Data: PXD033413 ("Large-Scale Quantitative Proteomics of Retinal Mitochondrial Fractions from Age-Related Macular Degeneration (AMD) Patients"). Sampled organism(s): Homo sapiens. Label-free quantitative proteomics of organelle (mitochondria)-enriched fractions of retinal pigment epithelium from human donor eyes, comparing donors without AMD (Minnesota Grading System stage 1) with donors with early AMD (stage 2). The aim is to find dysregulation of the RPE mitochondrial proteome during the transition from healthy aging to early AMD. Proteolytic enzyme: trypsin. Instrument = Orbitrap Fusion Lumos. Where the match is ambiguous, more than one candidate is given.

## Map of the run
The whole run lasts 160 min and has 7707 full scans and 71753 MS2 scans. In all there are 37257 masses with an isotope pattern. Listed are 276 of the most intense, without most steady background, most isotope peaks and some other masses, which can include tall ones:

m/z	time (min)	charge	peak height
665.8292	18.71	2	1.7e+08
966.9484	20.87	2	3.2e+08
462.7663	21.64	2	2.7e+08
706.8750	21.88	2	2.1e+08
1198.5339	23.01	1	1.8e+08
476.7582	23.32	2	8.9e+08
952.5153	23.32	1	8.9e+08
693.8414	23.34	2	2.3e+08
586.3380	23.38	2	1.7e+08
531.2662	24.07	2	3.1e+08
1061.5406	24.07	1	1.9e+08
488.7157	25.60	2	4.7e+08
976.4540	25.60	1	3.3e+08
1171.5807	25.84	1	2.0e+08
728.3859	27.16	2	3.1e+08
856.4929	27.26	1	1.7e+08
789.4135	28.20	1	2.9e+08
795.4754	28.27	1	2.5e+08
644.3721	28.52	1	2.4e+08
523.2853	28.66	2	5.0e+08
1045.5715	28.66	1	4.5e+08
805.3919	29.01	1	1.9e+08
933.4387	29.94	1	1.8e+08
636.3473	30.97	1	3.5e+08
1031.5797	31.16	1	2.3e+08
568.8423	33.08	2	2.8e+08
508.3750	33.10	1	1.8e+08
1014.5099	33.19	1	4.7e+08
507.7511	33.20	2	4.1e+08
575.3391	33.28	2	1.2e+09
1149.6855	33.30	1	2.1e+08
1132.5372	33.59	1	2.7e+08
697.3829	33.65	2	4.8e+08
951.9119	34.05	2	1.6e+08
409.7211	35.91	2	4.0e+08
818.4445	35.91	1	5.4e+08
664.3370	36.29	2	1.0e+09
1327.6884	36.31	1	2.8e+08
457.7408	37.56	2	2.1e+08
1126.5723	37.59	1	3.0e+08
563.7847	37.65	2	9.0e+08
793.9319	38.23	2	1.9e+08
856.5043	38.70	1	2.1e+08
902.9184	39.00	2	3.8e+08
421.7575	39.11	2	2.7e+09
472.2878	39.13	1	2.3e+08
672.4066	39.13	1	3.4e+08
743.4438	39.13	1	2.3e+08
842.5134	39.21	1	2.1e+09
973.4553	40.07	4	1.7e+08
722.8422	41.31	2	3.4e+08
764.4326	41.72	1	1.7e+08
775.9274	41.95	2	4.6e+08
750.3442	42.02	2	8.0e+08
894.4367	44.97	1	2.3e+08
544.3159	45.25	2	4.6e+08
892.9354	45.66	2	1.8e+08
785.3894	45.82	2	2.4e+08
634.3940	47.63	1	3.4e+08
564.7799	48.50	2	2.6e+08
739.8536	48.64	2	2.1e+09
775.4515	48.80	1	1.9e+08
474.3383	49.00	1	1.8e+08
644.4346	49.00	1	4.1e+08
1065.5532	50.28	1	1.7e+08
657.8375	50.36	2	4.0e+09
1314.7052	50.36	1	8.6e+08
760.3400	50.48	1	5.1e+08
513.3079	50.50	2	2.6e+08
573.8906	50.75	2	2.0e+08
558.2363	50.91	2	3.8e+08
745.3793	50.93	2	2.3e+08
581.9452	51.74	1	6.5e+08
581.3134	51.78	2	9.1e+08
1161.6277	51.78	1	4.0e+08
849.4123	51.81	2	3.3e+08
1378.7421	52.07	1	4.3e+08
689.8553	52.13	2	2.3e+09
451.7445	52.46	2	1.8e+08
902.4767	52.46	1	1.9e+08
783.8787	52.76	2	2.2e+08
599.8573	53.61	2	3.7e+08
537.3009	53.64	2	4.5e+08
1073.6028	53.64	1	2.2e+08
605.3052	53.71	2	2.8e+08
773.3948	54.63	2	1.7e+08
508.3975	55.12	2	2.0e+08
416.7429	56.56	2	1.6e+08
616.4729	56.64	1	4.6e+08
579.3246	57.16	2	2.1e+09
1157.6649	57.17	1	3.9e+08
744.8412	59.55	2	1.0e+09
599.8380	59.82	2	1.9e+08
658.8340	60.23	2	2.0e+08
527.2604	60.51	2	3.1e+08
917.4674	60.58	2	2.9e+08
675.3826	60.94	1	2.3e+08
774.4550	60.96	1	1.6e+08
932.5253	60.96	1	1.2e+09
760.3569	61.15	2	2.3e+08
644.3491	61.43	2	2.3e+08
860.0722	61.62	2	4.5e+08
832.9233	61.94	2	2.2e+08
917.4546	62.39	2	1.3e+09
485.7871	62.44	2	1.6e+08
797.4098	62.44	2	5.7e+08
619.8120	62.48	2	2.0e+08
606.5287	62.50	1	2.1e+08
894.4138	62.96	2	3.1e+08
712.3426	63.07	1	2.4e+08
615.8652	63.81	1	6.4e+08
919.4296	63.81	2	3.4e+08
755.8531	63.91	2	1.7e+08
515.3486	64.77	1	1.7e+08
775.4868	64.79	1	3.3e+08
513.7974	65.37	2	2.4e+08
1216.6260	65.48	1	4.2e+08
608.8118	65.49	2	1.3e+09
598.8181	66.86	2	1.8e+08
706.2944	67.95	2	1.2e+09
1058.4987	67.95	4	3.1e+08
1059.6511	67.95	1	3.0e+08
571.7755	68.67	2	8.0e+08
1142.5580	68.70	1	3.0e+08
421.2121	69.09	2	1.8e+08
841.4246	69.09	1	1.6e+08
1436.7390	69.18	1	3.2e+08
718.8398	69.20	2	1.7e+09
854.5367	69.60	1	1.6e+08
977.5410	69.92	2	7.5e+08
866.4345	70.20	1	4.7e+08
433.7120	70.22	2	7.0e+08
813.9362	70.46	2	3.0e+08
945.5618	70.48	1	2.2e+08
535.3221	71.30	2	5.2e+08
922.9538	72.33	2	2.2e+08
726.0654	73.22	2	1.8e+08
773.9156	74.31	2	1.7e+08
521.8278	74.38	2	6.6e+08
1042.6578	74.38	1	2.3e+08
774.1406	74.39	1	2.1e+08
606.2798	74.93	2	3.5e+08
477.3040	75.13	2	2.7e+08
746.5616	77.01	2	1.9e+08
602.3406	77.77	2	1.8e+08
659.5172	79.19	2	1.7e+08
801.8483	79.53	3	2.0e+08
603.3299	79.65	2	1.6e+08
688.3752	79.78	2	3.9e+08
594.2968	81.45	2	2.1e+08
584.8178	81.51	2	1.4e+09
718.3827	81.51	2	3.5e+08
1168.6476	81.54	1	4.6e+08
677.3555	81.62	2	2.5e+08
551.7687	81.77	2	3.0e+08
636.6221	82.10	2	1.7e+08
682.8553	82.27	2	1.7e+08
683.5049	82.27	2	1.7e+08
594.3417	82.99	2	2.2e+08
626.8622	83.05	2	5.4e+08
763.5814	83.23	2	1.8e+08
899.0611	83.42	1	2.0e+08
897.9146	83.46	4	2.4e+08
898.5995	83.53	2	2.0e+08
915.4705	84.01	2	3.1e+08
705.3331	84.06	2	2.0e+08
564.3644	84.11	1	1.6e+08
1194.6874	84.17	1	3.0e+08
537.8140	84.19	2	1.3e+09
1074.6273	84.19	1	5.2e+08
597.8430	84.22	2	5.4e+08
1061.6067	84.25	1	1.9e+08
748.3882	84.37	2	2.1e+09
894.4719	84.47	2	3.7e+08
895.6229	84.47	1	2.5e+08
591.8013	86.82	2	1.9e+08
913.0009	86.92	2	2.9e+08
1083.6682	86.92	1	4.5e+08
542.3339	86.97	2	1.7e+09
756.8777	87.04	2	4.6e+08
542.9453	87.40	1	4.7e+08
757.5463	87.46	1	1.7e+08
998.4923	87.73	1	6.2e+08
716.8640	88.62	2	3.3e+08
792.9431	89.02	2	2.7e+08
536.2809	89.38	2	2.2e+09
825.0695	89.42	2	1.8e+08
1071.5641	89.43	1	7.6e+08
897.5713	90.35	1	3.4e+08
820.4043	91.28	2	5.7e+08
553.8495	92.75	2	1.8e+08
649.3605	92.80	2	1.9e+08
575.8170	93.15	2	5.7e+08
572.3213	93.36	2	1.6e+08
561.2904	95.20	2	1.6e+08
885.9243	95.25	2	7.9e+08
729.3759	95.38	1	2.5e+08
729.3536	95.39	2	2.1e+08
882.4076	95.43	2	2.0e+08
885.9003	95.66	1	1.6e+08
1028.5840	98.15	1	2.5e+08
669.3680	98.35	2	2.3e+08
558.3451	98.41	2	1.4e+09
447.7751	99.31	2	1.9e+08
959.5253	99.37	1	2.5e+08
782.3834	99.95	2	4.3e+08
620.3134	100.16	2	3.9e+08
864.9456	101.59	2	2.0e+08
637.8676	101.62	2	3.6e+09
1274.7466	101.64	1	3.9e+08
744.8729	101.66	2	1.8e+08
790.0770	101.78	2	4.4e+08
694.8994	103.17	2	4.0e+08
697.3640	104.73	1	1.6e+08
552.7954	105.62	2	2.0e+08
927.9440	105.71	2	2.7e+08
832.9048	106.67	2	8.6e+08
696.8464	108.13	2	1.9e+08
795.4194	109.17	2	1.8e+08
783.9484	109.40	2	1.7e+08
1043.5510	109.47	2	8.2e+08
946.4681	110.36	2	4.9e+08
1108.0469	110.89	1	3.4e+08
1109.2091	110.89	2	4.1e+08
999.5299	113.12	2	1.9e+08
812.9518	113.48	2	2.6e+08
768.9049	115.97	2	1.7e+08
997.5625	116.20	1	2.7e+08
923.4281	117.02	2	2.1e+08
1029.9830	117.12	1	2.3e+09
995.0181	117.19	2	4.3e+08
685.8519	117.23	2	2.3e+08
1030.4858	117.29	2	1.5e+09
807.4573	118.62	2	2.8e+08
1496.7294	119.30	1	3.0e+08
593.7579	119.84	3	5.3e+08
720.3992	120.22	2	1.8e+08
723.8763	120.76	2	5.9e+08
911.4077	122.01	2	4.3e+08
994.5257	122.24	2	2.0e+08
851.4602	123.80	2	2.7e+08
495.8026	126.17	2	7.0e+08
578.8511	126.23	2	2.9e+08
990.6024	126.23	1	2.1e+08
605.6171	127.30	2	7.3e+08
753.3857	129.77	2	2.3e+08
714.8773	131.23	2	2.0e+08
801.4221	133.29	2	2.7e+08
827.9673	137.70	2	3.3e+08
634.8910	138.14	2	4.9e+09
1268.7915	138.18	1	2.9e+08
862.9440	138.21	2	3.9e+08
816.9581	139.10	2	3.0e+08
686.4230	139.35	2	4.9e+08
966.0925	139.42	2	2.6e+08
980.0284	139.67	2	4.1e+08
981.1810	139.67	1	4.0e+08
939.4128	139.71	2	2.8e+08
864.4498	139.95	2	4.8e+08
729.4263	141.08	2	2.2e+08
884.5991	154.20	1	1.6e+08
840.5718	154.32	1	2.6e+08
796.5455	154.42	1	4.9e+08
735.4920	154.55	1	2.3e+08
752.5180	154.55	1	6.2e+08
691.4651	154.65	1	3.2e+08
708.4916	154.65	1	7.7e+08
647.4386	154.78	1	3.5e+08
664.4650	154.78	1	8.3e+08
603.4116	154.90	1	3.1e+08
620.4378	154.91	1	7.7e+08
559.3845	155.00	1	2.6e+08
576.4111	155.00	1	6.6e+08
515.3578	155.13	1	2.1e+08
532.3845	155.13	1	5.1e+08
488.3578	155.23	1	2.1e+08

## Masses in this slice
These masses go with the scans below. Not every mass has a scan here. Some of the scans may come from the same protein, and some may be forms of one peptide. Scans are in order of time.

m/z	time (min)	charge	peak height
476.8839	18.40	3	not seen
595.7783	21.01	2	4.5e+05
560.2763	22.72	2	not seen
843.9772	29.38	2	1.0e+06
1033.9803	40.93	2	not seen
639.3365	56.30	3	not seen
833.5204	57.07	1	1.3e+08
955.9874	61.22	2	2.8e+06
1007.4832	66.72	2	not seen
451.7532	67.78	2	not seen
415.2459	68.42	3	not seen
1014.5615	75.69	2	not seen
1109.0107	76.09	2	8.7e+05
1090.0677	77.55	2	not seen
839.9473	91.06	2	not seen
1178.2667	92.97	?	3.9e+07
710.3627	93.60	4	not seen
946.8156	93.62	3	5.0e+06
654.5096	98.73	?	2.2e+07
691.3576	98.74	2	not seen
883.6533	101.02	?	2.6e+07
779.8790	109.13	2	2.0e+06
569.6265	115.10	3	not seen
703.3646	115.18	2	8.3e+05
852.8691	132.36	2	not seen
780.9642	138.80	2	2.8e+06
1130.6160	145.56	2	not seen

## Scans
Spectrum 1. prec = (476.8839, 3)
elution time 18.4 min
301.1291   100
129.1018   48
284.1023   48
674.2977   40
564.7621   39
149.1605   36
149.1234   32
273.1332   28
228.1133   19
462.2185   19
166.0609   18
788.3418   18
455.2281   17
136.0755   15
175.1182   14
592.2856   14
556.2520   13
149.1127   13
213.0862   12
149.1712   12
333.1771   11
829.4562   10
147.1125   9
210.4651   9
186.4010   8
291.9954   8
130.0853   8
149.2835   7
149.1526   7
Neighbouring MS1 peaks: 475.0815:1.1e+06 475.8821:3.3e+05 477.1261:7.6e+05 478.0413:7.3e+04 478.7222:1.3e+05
Peptide call: YHPDKNPDEGEK
Conf.: very strong, 99%
Other possibilities: none
Protein: DnaJ homolog subfamily A member 4 (DNAJA4, Q8WW22)
Peak identities: 129.1018 (y1-H2O+) | 130.0853 (y1-NH3+) | 136.0755 (Imm-Y) | 147.1125 (y1+) | 213.0862 (int. PD) | 273.1332 (a2+) | 301.1291 (b2+) | 333.1771 (y3+) | 462.2185 (y4+) | 556.2520 (y10-NH3++) | 564.7621 (y10++) | 674.2977 (y6+) | 788.3418 (y7+)

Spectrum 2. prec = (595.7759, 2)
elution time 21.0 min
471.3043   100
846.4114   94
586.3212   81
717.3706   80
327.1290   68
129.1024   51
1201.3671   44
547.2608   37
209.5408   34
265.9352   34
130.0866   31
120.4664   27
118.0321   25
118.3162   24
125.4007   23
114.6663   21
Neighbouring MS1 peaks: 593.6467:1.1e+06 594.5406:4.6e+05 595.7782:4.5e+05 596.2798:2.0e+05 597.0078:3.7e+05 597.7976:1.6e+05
Peptide call: ESQEMDARPK
Conf.: strong, 90%
Other possibilities: none
Protein: Adaptin ear-binding coat-associated protein 1 (NECAP1, Q8NC96)
Peak identities: 129.1024 (y1-H2O+) | 130.0866 (y1-NH3+) | 327.1290 (b3-H2O+) | 471.3043 (y4+) | 586.3212 (y5+) | 717.3706 (y6+) | 846.4114 (y7+)

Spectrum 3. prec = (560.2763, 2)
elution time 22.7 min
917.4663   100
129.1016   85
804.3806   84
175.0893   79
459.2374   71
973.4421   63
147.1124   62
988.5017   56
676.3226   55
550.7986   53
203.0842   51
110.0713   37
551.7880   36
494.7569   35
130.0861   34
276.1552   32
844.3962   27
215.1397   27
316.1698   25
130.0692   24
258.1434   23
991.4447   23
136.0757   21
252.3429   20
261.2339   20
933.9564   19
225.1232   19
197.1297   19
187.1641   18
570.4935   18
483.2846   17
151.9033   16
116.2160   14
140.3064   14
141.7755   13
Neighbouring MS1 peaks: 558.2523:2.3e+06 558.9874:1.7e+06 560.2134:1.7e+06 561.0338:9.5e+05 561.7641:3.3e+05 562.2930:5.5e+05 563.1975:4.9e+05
Peptide call: MALQDREEK
Conf.: very strong, 99%
Other possibilities: none
Protein: Phospholipid-transporting ATPase IG (ATP11C, Q8NB49)
Peak identities: 129.1016 (y1-H2O+) | 130.0861 (y1-NH3+) | 147.1124 (y1+) | 175.0893 (a2+) | 203.0842 (b2+) | 258.1434 (y2-H2O+) | 276.1552 (y2+) | 316.1698 (b3+) | 459.2374 (y7++) | 494.7569 (y8++) | 676.3226 (y5+) | 804.3806 (y6+) | 844.3962 (b7+) | 917.4663 (y7+) | 973.4421 (b8+) | 988.5017 (y8+)

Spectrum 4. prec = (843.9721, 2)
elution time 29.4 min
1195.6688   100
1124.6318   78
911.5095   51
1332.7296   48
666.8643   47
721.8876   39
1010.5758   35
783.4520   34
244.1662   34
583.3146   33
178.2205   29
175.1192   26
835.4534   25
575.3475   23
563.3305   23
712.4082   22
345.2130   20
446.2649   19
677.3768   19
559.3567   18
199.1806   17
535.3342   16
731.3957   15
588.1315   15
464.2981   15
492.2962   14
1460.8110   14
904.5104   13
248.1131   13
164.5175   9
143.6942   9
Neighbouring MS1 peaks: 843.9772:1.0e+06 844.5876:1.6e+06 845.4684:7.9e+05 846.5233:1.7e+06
Peptide call: LIQHANVQAHSSLIR
Conf.: very strong, 99%
Other possibilities: none
Protein: Syntaxin-binding protein 2 (STXBP2, Q15833)
Peak identities: 175.1192 (y1+) | 199.1806 (a2+) | 464.2981 (a4+) | 492.2962 (b4+) | 535.3342 (a5+) | 563.3305 (b5+) | 575.3475 (y5+) | 666.8643 (y12++) | 677.3768 (b6+) | 712.4082 (y6+) | 721.8876 (y13-H2O++) | 783.4520 (y7+) | 835.4534 (p-NH3++) | 904.5104 (b8+) | 911.5095 (y8+) | 1010.5758 (y9+) | 1124.6318 (y10+) | 1195.6688 (y11+) | 1332.7296 (y12+)

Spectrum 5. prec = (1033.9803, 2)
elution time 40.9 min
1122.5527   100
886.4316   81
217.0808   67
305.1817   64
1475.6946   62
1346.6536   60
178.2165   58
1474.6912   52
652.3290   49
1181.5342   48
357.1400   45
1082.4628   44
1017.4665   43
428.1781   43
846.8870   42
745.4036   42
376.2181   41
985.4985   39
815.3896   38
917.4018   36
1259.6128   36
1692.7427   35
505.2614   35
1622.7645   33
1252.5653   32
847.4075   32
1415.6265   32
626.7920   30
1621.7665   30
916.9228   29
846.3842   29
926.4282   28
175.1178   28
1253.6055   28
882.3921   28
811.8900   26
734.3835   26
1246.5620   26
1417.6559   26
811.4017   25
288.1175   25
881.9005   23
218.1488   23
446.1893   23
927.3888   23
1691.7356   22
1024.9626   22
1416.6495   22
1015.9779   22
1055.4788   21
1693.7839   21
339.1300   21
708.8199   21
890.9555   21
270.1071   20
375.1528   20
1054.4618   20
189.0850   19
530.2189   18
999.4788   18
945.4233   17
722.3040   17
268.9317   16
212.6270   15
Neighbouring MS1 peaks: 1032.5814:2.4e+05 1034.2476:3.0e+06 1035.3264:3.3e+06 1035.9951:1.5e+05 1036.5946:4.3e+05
Peptide call: SEASAFGASHHVAYFEASAK
Conf.: very strong, 99%
Other possibilities: none
Protein: Ras-related protein R-Ras (RRAS, P10301)
Peak identities: 189.0850 (a2+) | 217.0808 (b2+) | 218.1488 (y2+) | 270.1071 (b3-H2O+) | 288.1175 (b3+) | 305.1817 (y3+) | 357.1400 (b4-H2O+) | 375.1528 (b4+) | 376.2181 (y4+) | 428.1781 (b5-H2O+) | 446.1893 (b5+) | 505.2614 (y5+) | 626.7920 (b13++) | 652.3290 (y6+) | 811.4017 (y15++) | 815.3896 (y7+) | 846.3842 (b16++) | 846.8870 (b16++ iso1) | 881.9005 (b17++) | 886.4316 (y8+) | 916.9228 (y18-H2O++) | 927.3888 (b10-H2O+) | 945.4233 (b10+) | 985.4985 (y9+) | 1024.9626 (p-H2O++) | 1054.4618 (a11+) | 1082.4628 (b11+) | 1122.5527 (y10+) | 1181.5342 (b12+) | 1252.5653 (b13+) | 1259.6128 (y11+) | 1346.6536 (y12+) | 1415.6265 (b14+) | 1474.6912 (y14+) | 1475.6946 (y14+ iso1) | 1621.7665 (y15+) | 1622.7645 (y15+ iso1) | 1691.7356 (b16+) | 1692.7427 (b16+ iso1)

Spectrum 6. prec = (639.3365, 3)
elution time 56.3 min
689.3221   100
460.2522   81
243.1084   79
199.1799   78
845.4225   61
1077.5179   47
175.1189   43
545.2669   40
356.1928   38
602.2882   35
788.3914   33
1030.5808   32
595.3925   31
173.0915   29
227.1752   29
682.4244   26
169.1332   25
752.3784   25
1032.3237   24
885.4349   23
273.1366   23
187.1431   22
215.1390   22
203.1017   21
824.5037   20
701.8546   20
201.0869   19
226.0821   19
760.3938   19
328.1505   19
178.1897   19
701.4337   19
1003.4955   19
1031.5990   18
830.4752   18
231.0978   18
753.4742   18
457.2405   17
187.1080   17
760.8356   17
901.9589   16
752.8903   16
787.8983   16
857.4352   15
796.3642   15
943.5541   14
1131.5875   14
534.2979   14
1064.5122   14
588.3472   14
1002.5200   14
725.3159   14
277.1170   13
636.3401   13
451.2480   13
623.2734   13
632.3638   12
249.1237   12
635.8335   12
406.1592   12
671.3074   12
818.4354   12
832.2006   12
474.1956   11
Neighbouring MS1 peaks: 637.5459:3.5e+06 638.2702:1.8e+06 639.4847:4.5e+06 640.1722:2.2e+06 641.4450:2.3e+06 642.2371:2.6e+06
Peptide call: ILDATDQESLELKPTSR
Conf.: very strong, 99%
Other possibilities: none
Protein: Dyslexia-associated protein KIAA0319-like protein (KIAA0319L, Q8IZA0)
Peak identities: 175.1189 (y1+) | 199.1799 (a2+) | 227.1752 (b2+) | 460.2522 (y4+) | 588.3472 (y5+) | 635.8335 (y11-NH3++) | 636.3401 (y11-NH3++ iso1) | 701.4337 (y6+) | 701.8546 (y12++) | 752.3784 (y13++) | 787.8983 (y14++) | 830.4752 (y7+) | 845.4225 (y15++) | 901.9589 (y16++) | 943.5541 (y8+) | 1030.5808 (y9+)

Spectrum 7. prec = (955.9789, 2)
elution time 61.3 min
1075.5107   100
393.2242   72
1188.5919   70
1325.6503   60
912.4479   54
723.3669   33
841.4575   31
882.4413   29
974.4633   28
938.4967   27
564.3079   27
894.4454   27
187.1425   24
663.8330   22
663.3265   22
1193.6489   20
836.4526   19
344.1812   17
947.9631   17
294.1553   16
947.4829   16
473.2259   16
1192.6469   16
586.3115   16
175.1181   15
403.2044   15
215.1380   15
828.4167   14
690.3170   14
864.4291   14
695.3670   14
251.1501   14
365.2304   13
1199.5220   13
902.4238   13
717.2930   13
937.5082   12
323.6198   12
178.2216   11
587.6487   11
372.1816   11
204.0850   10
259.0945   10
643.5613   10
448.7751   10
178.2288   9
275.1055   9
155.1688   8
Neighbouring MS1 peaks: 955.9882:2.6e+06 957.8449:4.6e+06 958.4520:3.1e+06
Peptide call: TLEELHLTGNLSAENNR
Conf.: very strong, 99%
Other possibilities: none
Protein: Volume-regulated anion channel subunit LRRC8A (LRRC8A, Q8IWT6)
Peak identities: 175.1181 (y1+) | 187.1425 (a2+) | 215.1380 (b2+) | 251.1501 (int. LH) | 259.0945 (int. EE) | 344.1812 (b3+) | 403.2044 (y3+) | 473.2259 (b4+) | 586.3115 (b5+) | 663.3265 (y12++) | 663.8330 (y12++ iso1) | 690.3170 (y6+) | 695.3670 (a6+) | 723.3669 (b6+) | 836.4526 (b7+) | 937.5082 (b8+) | 947.4829 (p-NH3++) | 974.4633 (y9+) | 1075.5107 (y10+) | 1188.5919 (y11+) | 1325.6503 (y12+)

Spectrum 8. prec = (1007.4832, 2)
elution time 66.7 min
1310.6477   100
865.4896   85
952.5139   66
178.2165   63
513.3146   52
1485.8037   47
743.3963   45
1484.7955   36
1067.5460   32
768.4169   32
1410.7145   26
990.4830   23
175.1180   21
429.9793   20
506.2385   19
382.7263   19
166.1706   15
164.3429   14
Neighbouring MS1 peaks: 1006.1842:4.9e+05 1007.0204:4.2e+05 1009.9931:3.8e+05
Peptide call: NSTGGTSVGWDSPPASPLQR
Conf.: strong, 90%
Other possibilities: none
Protein: Alpha-1-syntrophin (SNTA1, Q13424)
Peak identities: 175.1180 (y1+) | 513.3146 (y4+) | 865.4896 (y8+) | 952.5139 (y9+) | 1067.5460 (y10+) | 1310.6477 (y12+)

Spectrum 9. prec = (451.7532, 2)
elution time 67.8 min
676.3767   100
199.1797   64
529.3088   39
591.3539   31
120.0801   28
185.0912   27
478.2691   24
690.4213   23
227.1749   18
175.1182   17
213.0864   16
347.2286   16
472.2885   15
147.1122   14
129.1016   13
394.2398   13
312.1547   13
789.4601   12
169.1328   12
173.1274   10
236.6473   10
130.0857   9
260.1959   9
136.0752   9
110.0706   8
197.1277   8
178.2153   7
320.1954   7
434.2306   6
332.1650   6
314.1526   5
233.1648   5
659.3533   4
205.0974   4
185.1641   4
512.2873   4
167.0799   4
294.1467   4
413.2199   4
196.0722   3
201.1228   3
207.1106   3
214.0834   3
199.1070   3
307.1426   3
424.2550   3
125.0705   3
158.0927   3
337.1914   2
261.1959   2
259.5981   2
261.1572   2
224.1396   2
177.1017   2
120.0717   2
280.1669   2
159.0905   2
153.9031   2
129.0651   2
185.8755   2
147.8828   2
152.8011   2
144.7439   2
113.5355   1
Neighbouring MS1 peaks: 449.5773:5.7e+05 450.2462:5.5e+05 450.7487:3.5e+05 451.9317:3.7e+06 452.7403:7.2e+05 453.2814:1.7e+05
Peptide call: DPVLMSLK
Conf.: very strong, 99%
Other possibilities: none
Protein: Coronin-2B (CORO2B, Q9UQ03)
Peak identities: 129.1016 (y1-H2O+) | 130.0857 (y1-NH3+) | 147.1122 (y1+) | 185.0912 (a2+) | 213.0864 (b2+) | 260.1959 (y2+) | 294.1467 (b3-H2O+) | 312.1547 (b3+) | 314.1526 (int. LMS-H2O) | 332.1650 (int. LMS) | 347.2286 (y3+) | 394.2398 (y7++) | 478.2691 (y4+) | 591.3539 (y5+) | 690.4213 (y6+)
Further peaks fit a co-eluting peptide: LLFGPTVR, 2+, precursor 451.78. Ions: 175.1182 (y1+) | 227.1749 (b2+) | 472.2885 (y4+) | 529.3088 (y5+) | 676.3767 (y6+) | 789.4601 (y7+)

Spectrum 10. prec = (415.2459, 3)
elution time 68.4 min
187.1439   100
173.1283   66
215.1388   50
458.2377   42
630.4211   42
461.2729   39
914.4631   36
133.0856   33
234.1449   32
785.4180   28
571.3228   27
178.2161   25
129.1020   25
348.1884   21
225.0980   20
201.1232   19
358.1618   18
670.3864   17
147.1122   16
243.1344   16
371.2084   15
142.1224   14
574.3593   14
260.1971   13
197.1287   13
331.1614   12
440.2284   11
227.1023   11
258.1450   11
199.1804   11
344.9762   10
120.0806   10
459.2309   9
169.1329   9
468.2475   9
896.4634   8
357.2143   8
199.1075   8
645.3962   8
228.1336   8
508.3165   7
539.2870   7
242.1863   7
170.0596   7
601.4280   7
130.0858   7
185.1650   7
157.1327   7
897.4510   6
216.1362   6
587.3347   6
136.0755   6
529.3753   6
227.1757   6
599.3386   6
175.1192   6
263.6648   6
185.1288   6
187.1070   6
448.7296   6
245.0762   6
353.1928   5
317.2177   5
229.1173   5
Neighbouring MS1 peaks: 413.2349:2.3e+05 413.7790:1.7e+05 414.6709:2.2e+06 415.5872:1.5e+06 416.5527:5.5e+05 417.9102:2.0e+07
Peptide call: LKDLEALLNSK
Conf.: very strong, 99%
Other possibilities: none
Protein: Prelamin-A/C (LMNA, P02545)
Peak identities: 129.1020 (y1-H2O+) | 130.0858 (y1-NH3+) | 147.1122 (y1+) | 216.1362 (y2-H2O+) | 234.1449 (y2+) | 242.1863 (b2+) | 331.1614 (y3-NH3+) | 348.1884 (y3+) | 357.2143 (b3+) | 461.2729 (y4+) | 574.3593 (y5+) | 599.3386 (b5+) | 645.3962 (y6+) | 670.3864 (b6+)
Further peaks fit a co-eluting peptide: ITLEDVISHSK, 3+, precursor 414.56. Ions: 215.1388 (b2+) | 458.2377 (y4+) | 571.3228 (y5+) | 785.4180 (y7+) | 914.4631 (y8+)

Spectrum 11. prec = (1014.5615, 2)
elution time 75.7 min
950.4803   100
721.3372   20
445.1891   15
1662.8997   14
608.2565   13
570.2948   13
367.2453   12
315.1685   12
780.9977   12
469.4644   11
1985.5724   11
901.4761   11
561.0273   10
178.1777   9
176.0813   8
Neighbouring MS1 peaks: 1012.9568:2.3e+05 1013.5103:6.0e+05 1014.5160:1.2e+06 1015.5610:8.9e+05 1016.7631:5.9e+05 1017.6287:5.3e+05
Peptide call: LSRPLSRLPGKTLSAC[+57.0215]DR with an M+1 precursor
Conf.: weak, 45%
Other possibilities: none
Protein: D-beta-hydroxybutyrate dehydrogenase, mitochondrial (BDH1, Q02338), if the peptide is right
Peak identities: 367.2453 (int. RPL) | 608.2565 (y5+) | 721.3372 (y6+) | 950.4803 (y8+)

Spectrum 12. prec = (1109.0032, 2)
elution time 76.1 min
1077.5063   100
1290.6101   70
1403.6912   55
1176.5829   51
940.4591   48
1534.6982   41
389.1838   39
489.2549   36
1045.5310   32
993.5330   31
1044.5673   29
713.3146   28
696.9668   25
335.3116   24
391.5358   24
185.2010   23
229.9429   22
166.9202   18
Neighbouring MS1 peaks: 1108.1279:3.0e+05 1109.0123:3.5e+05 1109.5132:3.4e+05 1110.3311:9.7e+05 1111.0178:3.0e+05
Peptide call: YFDQEMLNVHNLNYSSSR
Conf.: strong, 90%
Other possibilities: none
Protein: Dolichyl pyrophosphate Glc1Man9GlcNAc2 alpha-1,3-glucosyltransferase (ALG8, Q9BVK2)
Peak identities: 713.3146 (y6+) | 940.4591 (y8+) | 1077.5063 (y9+) | 1176.5829 (y10+) | 1290.6101 (y11+) | 1403.6912 (y12+)

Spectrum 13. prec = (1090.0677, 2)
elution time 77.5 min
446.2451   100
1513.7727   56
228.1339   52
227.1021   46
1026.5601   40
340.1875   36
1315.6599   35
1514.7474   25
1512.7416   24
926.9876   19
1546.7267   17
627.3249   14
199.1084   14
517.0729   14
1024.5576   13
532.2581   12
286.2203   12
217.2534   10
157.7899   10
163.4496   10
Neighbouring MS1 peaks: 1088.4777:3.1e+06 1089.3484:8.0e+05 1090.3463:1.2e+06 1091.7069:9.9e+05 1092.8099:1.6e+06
Peptide call: no reliable match

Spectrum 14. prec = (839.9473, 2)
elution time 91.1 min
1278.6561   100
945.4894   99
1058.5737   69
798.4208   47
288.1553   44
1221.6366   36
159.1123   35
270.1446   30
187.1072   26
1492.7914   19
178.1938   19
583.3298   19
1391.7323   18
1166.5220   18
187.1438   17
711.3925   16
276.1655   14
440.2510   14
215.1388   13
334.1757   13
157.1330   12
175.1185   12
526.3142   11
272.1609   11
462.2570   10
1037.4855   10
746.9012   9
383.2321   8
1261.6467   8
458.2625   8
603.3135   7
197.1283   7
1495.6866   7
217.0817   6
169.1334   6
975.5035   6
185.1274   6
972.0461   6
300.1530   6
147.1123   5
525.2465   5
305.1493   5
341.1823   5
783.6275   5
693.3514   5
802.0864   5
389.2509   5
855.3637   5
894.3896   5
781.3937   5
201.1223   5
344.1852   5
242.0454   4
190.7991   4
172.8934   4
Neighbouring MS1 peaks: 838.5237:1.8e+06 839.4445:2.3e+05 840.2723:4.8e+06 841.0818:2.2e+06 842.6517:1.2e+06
Peptide call: SVTLGYLFSQGHLTR
Conf.: very strong, 99%
Other possibilities: none
Protein: Double-stranded RNA-specific adenosine deaminase (ADAR, P55265)
Peak identities: 159.1123 (a2+) | 175.1185 (y1+) | 187.1072 (b2+) | 187.1438 (int. TL-CO) | 197.1283 (int. TL-H2O) | 201.1223 (int. VT) | 215.1388 (int. TL) | 270.1446 (b3-H2O+) | 272.1609 (int. TLG) | 276.1655 (y2+) | 288.1553 (b3+) | 334.1757 (int. LGY) | 383.2321 (b4-H2O+) | 389.2509 (y3+) | 440.2510 (b5-H2O+) | 458.2625 (b5+) | 526.3142 (y4+) | 583.3298 (y5+) | 603.3135 (b6-H2O+) | 711.3925 (y6+) | 746.9012 (y13++) | 781.3937 (y7-NH3+) | 798.4208 (y7+) | 945.4894 (y8+) | 1058.5737 (y9+) | 1221.6366 (y10+) | 1278.6561 (y11+) | 1391.7323 (y12+) | 1492.7914 (y13+)

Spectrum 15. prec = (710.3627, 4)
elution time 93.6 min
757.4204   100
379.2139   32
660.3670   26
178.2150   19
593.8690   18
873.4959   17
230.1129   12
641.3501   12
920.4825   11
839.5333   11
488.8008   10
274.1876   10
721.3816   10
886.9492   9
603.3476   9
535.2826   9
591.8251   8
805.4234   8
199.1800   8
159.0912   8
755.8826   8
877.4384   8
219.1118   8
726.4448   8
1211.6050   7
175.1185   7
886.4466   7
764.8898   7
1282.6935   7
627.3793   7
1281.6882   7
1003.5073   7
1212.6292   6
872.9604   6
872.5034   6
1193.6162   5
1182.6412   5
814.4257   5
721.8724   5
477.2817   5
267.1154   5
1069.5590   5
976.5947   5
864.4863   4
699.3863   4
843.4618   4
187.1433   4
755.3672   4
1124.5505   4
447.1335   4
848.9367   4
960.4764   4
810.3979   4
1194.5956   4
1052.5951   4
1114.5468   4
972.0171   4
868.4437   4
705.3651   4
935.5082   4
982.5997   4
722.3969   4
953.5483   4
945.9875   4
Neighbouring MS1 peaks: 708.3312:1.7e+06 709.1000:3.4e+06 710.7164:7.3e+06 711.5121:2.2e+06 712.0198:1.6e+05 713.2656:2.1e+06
Peptide call: TQPLQHHNLLVC[+57.0215]SVSGFYPGSIEVR
Conf.: very strong, 99%
Other possibilities: none
Protein: HLA class II histocompatibility antigen, DRB1 beta chain (HLA-DRB1, P01911) (or a close relative)
Peak identities: 175.1185 (y1+) | 230.1129 (b2+) | 274.1876 (y2+) | 379.2139 (y7++) | 535.2826 (b9++) | 591.8251 (b10++) | 603.3476 (y5+) | 641.3501 (b11++) | 660.3670 (y6+) | 705.3651 (b6+) | 721.3816 (b12++) | 755.8826 (b13-H2O++) | 757.4204 (y7+) | 764.8898 (b13++) | 805.4234 (b14-H2O++) | 814.4257 (b14++) | 848.9367 (b15-H2O++) | 877.4384 (b16-H2O++) | 886.4466 (b16++) | 886.9492 (b16++ iso1) | 920.4825 (y8+) | 1069.5590 (b9+) | 1182.6412 (b10+) | 1193.6162 (y11-H2O+) | 1194.5956 (y11-NH3+) | 1211.6050 (y11+) | 1281.6882 (b11+) | 1282.6935 (b11+ iso1)

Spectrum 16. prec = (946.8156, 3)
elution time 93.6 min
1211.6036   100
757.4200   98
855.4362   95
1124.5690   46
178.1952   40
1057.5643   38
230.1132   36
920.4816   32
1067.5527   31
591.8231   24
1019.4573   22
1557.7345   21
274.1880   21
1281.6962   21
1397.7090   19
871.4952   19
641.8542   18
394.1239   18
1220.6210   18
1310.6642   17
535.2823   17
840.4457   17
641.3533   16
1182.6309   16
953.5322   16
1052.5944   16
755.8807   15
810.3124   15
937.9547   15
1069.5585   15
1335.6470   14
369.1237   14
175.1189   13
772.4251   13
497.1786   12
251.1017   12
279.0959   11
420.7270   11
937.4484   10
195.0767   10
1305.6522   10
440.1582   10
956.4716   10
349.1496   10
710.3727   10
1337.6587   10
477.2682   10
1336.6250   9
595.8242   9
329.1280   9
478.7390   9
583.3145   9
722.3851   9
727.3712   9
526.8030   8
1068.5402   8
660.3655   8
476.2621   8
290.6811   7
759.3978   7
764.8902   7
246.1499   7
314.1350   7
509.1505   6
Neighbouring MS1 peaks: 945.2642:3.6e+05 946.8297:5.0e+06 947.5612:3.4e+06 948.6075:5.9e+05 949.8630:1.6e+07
The same neutral mass as scan 15, in a different charge state and at about the same time. Recurring here: scan 15's b11++, b13++, y1+, y2+, y6+, y7+, y8+ and y11+.
Peptide call: TQPLQHHNLLVC[+57.0215]SVSGFYPGSIEVR
Conf.: very strong, 99%
Other possibilities: none
Protein: HLA class II histocompatibility antigen, DRB1 beta chain (HLA-DRB1, P01911) (or a close relative)
Peak identities: 175.1189 (y1+) | 230.1132 (b2+) | 274.1880 (y2+) | 476.2621 (int. PLQH) | 478.7390 (b8++) | 535.2823 (b9++) | 583.3145 (b10-NH3++) | 591.8231 (b10++) | 641.3533 (b11++) | 641.8542 (b11++ iso1) | 660.3655 (y6+) | 755.8807 (b13-H2O++) | 757.4200 (y7+) | 764.8902 (b13++) | 920.4816 (y8+) | 956.4716 (b8+) | 1067.5527 (y9+) | 1069.5585 (b9+) | 1124.5690 (y10+) | 1182.6309 (b10+) | 1211.6036 (y11+) | 1281.6962 (b11+) | 1310.6642 (y12+) | 1397.7090 (y13+) | 1557.7345 (y14+)

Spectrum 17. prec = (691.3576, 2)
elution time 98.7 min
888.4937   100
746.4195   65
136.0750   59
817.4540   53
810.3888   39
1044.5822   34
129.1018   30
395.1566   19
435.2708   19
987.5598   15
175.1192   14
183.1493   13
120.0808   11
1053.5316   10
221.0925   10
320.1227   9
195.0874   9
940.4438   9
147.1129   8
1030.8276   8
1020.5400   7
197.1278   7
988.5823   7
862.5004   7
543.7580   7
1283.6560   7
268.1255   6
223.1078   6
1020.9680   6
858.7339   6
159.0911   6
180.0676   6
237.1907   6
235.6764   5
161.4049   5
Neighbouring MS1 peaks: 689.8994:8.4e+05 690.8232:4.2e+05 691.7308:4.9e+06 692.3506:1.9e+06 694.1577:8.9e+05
Peptide call: SSYGVAAPVDFLR
Conf.: very strong, 99%
Other possibilities: none
Protein: Membrane-associated phosphatidylinositol transfer protein 1 (PITPNM1, O00562)
Peak identities: 120.0808 (Imm-F) | 136.0750 (Imm-Y) | 175.1192 (y1+) | 197.1278 (int. PV) | 221.0925 (int. YG) | 320.1227 (b3-H2O+) | 395.1566 (b4+) | 435.2708 (y3+) | 746.4195 (y6+) | 817.4540 (y7+) | 888.4937 (y8+) | 987.5598 (y9+) | 1044.5822 (y10+)

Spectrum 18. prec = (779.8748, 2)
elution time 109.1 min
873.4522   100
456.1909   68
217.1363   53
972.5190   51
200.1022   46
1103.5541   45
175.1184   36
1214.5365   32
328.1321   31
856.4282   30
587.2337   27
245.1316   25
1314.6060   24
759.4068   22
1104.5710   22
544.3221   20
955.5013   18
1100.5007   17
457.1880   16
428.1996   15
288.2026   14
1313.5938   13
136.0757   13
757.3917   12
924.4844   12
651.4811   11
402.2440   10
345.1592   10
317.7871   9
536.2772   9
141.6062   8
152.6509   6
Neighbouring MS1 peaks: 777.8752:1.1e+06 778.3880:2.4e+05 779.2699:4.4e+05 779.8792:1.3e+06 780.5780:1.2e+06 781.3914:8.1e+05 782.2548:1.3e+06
Peptide call: C[+39.9949]IAQMVNSQAANIR
Conf.: moderate, 70%
Other possibilities: none
Protein: Brefeldin A-inhibited guanine nucleotide-exchange protein 2 (ARFGEF2, Q9Y6D5) (or a close relative), if the peptide is right
Peak identities: 175.1184 (y1+) | 200.1022 (int. AQ) | 288.2026 (y2+) | 328.1321 (b3+) | 345.1592 (int. MVN) | 402.2440 (y3+) | 456.1909 (b4+) | 544.3221 (y5+) | 587.2337 (b5+) | 759.4068 (y7+) | 856.4282 (y8-NH3+) | 873.4522 (y8+) | 955.5013 (y9-NH3+) | 972.5190 (y9+) | 1103.5541 (y10+)

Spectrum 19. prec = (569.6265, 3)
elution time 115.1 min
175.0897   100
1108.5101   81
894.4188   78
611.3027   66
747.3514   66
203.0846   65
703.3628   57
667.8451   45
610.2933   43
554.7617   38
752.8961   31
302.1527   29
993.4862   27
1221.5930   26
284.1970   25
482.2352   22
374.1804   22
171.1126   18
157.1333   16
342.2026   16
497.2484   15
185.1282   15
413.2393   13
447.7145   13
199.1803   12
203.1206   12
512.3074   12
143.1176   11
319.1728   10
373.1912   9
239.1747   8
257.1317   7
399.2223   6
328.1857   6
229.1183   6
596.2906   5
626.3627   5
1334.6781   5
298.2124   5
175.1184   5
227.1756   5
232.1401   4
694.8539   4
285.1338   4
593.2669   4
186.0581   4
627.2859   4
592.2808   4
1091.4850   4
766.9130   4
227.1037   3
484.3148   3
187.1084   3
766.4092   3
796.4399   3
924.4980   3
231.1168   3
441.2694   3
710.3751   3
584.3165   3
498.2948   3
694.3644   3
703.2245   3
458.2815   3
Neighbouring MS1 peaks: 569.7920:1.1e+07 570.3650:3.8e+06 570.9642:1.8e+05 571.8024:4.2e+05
Peptide call: AMVALIDVFHQYSGR
Conf.: very strong, 99%
Other possibilities: none
Protein: Protein S100-B (S100B, P04271)
Peak identities: 143.1176 (int. VA-CO) | 157.1333 (int. AL-CO) | 171.1126 (int. VA) | 175.0897 (a2+) | 175.1184 (y1+) | 185.1282 (int. AL) | 199.1803 (int. LI-CO) | 203.0846 (b2+) | 203.1206 (int. MV-CO) | 227.1756 (int. LI) | 229.1183 (int. ID) | 231.1168 (int. MV) | 232.1401 (y2+) | 284.1970 (int. VAL) | 285.1338 (int. FH) | 298.2124 (int. ALI) | 302.1527 (b3+) | 319.1728 (y3+) | 328.1857 (int. IDV) | 342.2026 (int. LID) | 373.1912 (b4+) | 374.1804 (y6++) | 413.2393 (int. ALID) | 441.2694 (int. LIDV) | 447.7145 (y7++) | 482.2352 (y4+) | 497.2484 (y8++) | 554.7617 (y9++) | 592.2808 (y5-H2O+) | 593.2669 (y5-NH3+) | 610.2933 (y5+) | 611.3027 (y10++) | 667.8451 (y11++) | 694.3644 (y12-H2O++) | 694.8539 (b12++) | 703.3628 (y12++) | 747.3514 (y6+) | 752.8961 (y13++) | 894.4188 (y7+) | 993.4862 (y8+) | 1091.4850 (y9-NH3+) | 1108.5101 (y9+) | 1221.5930 (y10+) | 1334.6781 (y11+)

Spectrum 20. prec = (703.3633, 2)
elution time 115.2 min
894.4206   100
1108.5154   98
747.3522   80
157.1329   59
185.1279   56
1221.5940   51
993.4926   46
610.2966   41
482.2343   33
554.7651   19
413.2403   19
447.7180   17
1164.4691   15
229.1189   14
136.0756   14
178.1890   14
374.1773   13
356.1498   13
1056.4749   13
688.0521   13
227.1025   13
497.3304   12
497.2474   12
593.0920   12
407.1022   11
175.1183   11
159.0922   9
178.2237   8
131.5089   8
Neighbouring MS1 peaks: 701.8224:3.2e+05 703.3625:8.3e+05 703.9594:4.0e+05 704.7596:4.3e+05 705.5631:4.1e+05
Relative to scan 19, the neutral mass is about 301.15 Da lighter. The peaks in common include that scan's y6++, y7+, y7++, y8+, y8++, y9+, y9++ and y10+.
Peptide call: ALIDVFHQYSGR
Conf.: very strong, 99%
Other possibilities: none
Protein: Protein S100-B (S100B, P04271)
Peak identities: 136.0756 (Imm-Y) | 157.1329 (a2+) | 175.1183 (y1+) | 185.1279 (b2+) | 229.1189 (int. ID) | 374.1773 (y6++) | 413.2403 (b4+) | 447.7180 (y7++) | 482.2343 (y4+) | 497.2474 (y8++) | 554.7651 (y9++) | 610.2966 (y5+) | 747.3522 (y6+) | 894.4206 (y7+) | 993.4926 (y8+) | 1108.5154 (y9+) | 1221.5940 (y10+)

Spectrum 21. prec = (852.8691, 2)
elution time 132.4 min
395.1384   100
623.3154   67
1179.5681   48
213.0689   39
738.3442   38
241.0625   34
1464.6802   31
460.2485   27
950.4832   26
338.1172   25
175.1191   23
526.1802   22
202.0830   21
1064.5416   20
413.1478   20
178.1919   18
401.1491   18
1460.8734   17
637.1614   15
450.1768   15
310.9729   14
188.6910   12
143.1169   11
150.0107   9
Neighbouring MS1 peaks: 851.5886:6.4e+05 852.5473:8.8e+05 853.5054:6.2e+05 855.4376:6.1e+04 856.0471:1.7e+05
Peptide call: C[+39.9949]PPGMDNVLDYGLDR
Conf.: moderate, 75%
Other possibilities: none
Protein: Regulator of G-protein signaling 9 (RGS9, O75916), if the peptide is right
Peak identities: 175.1191 (y1+) | 213.0689 (a2+) | 241.0625 (b2+) | 338.1172 (b3+) | 395.1384 (b4+) | 401.1491 (int. PGMD) | 460.2485 (y4+) | 526.1802 (b5+) | 623.3154 (y5+) | 738.3442 (y6+) | 950.4832 (y8+) | 1064.5416 (y9+) | 1179.5681 (y10+) | 1464.6802 (y13+)

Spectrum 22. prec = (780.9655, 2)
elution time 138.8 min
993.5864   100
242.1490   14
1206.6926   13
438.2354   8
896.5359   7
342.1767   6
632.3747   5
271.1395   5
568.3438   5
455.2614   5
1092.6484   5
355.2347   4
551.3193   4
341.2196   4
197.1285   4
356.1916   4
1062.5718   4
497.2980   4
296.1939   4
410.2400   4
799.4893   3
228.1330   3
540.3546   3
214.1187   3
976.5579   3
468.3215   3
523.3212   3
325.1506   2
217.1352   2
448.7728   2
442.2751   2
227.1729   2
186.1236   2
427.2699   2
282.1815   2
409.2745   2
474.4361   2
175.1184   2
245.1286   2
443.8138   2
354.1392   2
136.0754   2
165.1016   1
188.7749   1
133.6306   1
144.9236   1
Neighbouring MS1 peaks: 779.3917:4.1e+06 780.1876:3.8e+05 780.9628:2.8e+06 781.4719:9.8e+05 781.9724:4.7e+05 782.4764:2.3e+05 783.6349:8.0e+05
Peptide call: GALINVPPPFLGLPR
Conf.: very strong, 99%
Other possibilities: none
Protein: Valine--tRNA ligase (VARS1, P26640)
Peak identities: 175.1184 (y1+) | 186.1236 (int. NV-CO) | 197.1285 (int. VP) | 214.1187 (int. NV) | 217.1352 (int. PF-CO) | 227.1729 (int. LI) | 228.1330 (int. IN) | 242.1490 (b3+) | 245.1286 (int. PF) | 341.2196 (int. LIN) | 355.2347 (b4+) | 442.2751 (y4+) | 448.7728 (y8++) | 455.2614 (int. PPFL) | 497.2980 (y9++) | 551.3193 (b6-NH3+) | 568.3438 (b6+) | 799.4893 (y7+) | 896.5359 (y8+) | 976.5579 (y9-NH3+) | 993.5864 (y9+) | 1092.6484 (y10+) | 1206.6926 (y11+)

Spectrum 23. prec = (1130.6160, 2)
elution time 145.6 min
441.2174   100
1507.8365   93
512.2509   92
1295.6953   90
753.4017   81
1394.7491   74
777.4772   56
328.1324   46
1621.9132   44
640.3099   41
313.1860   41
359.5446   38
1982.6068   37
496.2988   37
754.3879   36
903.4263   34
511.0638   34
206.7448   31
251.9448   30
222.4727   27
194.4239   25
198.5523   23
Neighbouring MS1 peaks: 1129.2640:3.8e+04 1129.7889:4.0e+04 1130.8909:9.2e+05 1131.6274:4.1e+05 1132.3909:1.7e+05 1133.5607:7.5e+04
Peptide call: C[+39.9949]IALAQLLVEQNFPAIAIHR
Conf.: weak, 40%
Other possibilities: none
Protein: Spliceosome RNA helicase DDX39B (DDX39B, Q13838), if the peptide is right
Peak identities: 313.1860 (int. LAQ) | 328.1324 (b3+) | 441.2174 (b4+) | 496.2988 (y4+) | 512.2509 (b5+) | 640.3099 (b6+) | 753.4017 (b7+) | 777.4772 (y7+) | 1295.6953 (y11+) | 1394.7491 (y12+) | 1507.8365 (y13+)

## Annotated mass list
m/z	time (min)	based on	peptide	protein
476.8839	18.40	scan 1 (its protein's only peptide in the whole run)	YHPDKNPDEGEK	DNAJA4 (rests on one peptide)
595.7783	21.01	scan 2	ESQEMDARPK	NECAP1
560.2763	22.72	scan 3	MALQDREEK	ATP11C
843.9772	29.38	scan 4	LIQHANVQAHSSLIR	STXBP2
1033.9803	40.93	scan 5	SEASAFGASHHVAYFEASAK	RRAS
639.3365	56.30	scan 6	ILDATDQESLELKPTSR	KIAA0319L
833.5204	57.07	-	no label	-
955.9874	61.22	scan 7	TLEELHLTGNLSAENNR	LRRC8A
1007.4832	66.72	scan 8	NSTGGTSVGWDSPPASPLQR	SNTA1
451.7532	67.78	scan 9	DPVLMSLK	CORO2B
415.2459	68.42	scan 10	LKDLEALLNSK	LMNA
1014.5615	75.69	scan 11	LSRPLSRLPGKTLSAC[+57.0215]DR with an M+1 precursor (only a guess)	BDH1, if the peptide is right
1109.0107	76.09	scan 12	YFDQEMLNVHNLNYSSSR	ALG8
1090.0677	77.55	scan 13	no label	-
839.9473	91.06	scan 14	SVTLGYLFSQGHLTR	ADAR
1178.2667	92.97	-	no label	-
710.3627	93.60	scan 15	TQPLQHHNLLVC[+57.0215]SVSGFYPGSIEVR	HLA-DRB1 (or a close relative)
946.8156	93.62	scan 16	TQPLQHHNLLVC[+57.0215]SVSGFYPGSIEVR	HLA-DRB1 (or a close relative)
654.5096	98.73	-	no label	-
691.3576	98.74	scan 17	SSYGVAAPVDFLR	PITPNM1
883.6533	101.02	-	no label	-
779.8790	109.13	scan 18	C[+39.9949]IAQMVNSQAANIR (uncertain)	ARFGEF2 (or a close relative), if the peptide is right
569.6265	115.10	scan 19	AMVALIDVFHQYSGR	S100B
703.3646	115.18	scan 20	ALIDVFHQYSGR	S100B
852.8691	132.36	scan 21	C[+39.9949]PPGMDNVLDYGLDR (uncertain)	RGS9, if the peptide is right
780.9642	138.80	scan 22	GALINVPPPFLGLPR	VARS1
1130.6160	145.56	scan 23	C[+39.9949]IALAQLLVEQNFPAIAIHR (only a guess)	DDX39B, if the peptide is right

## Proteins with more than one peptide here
- Scans 19 and 20: 2 peptides of Protein S100-B (S100B, P04271). These scans cover residues 7-21 of its 92 residues.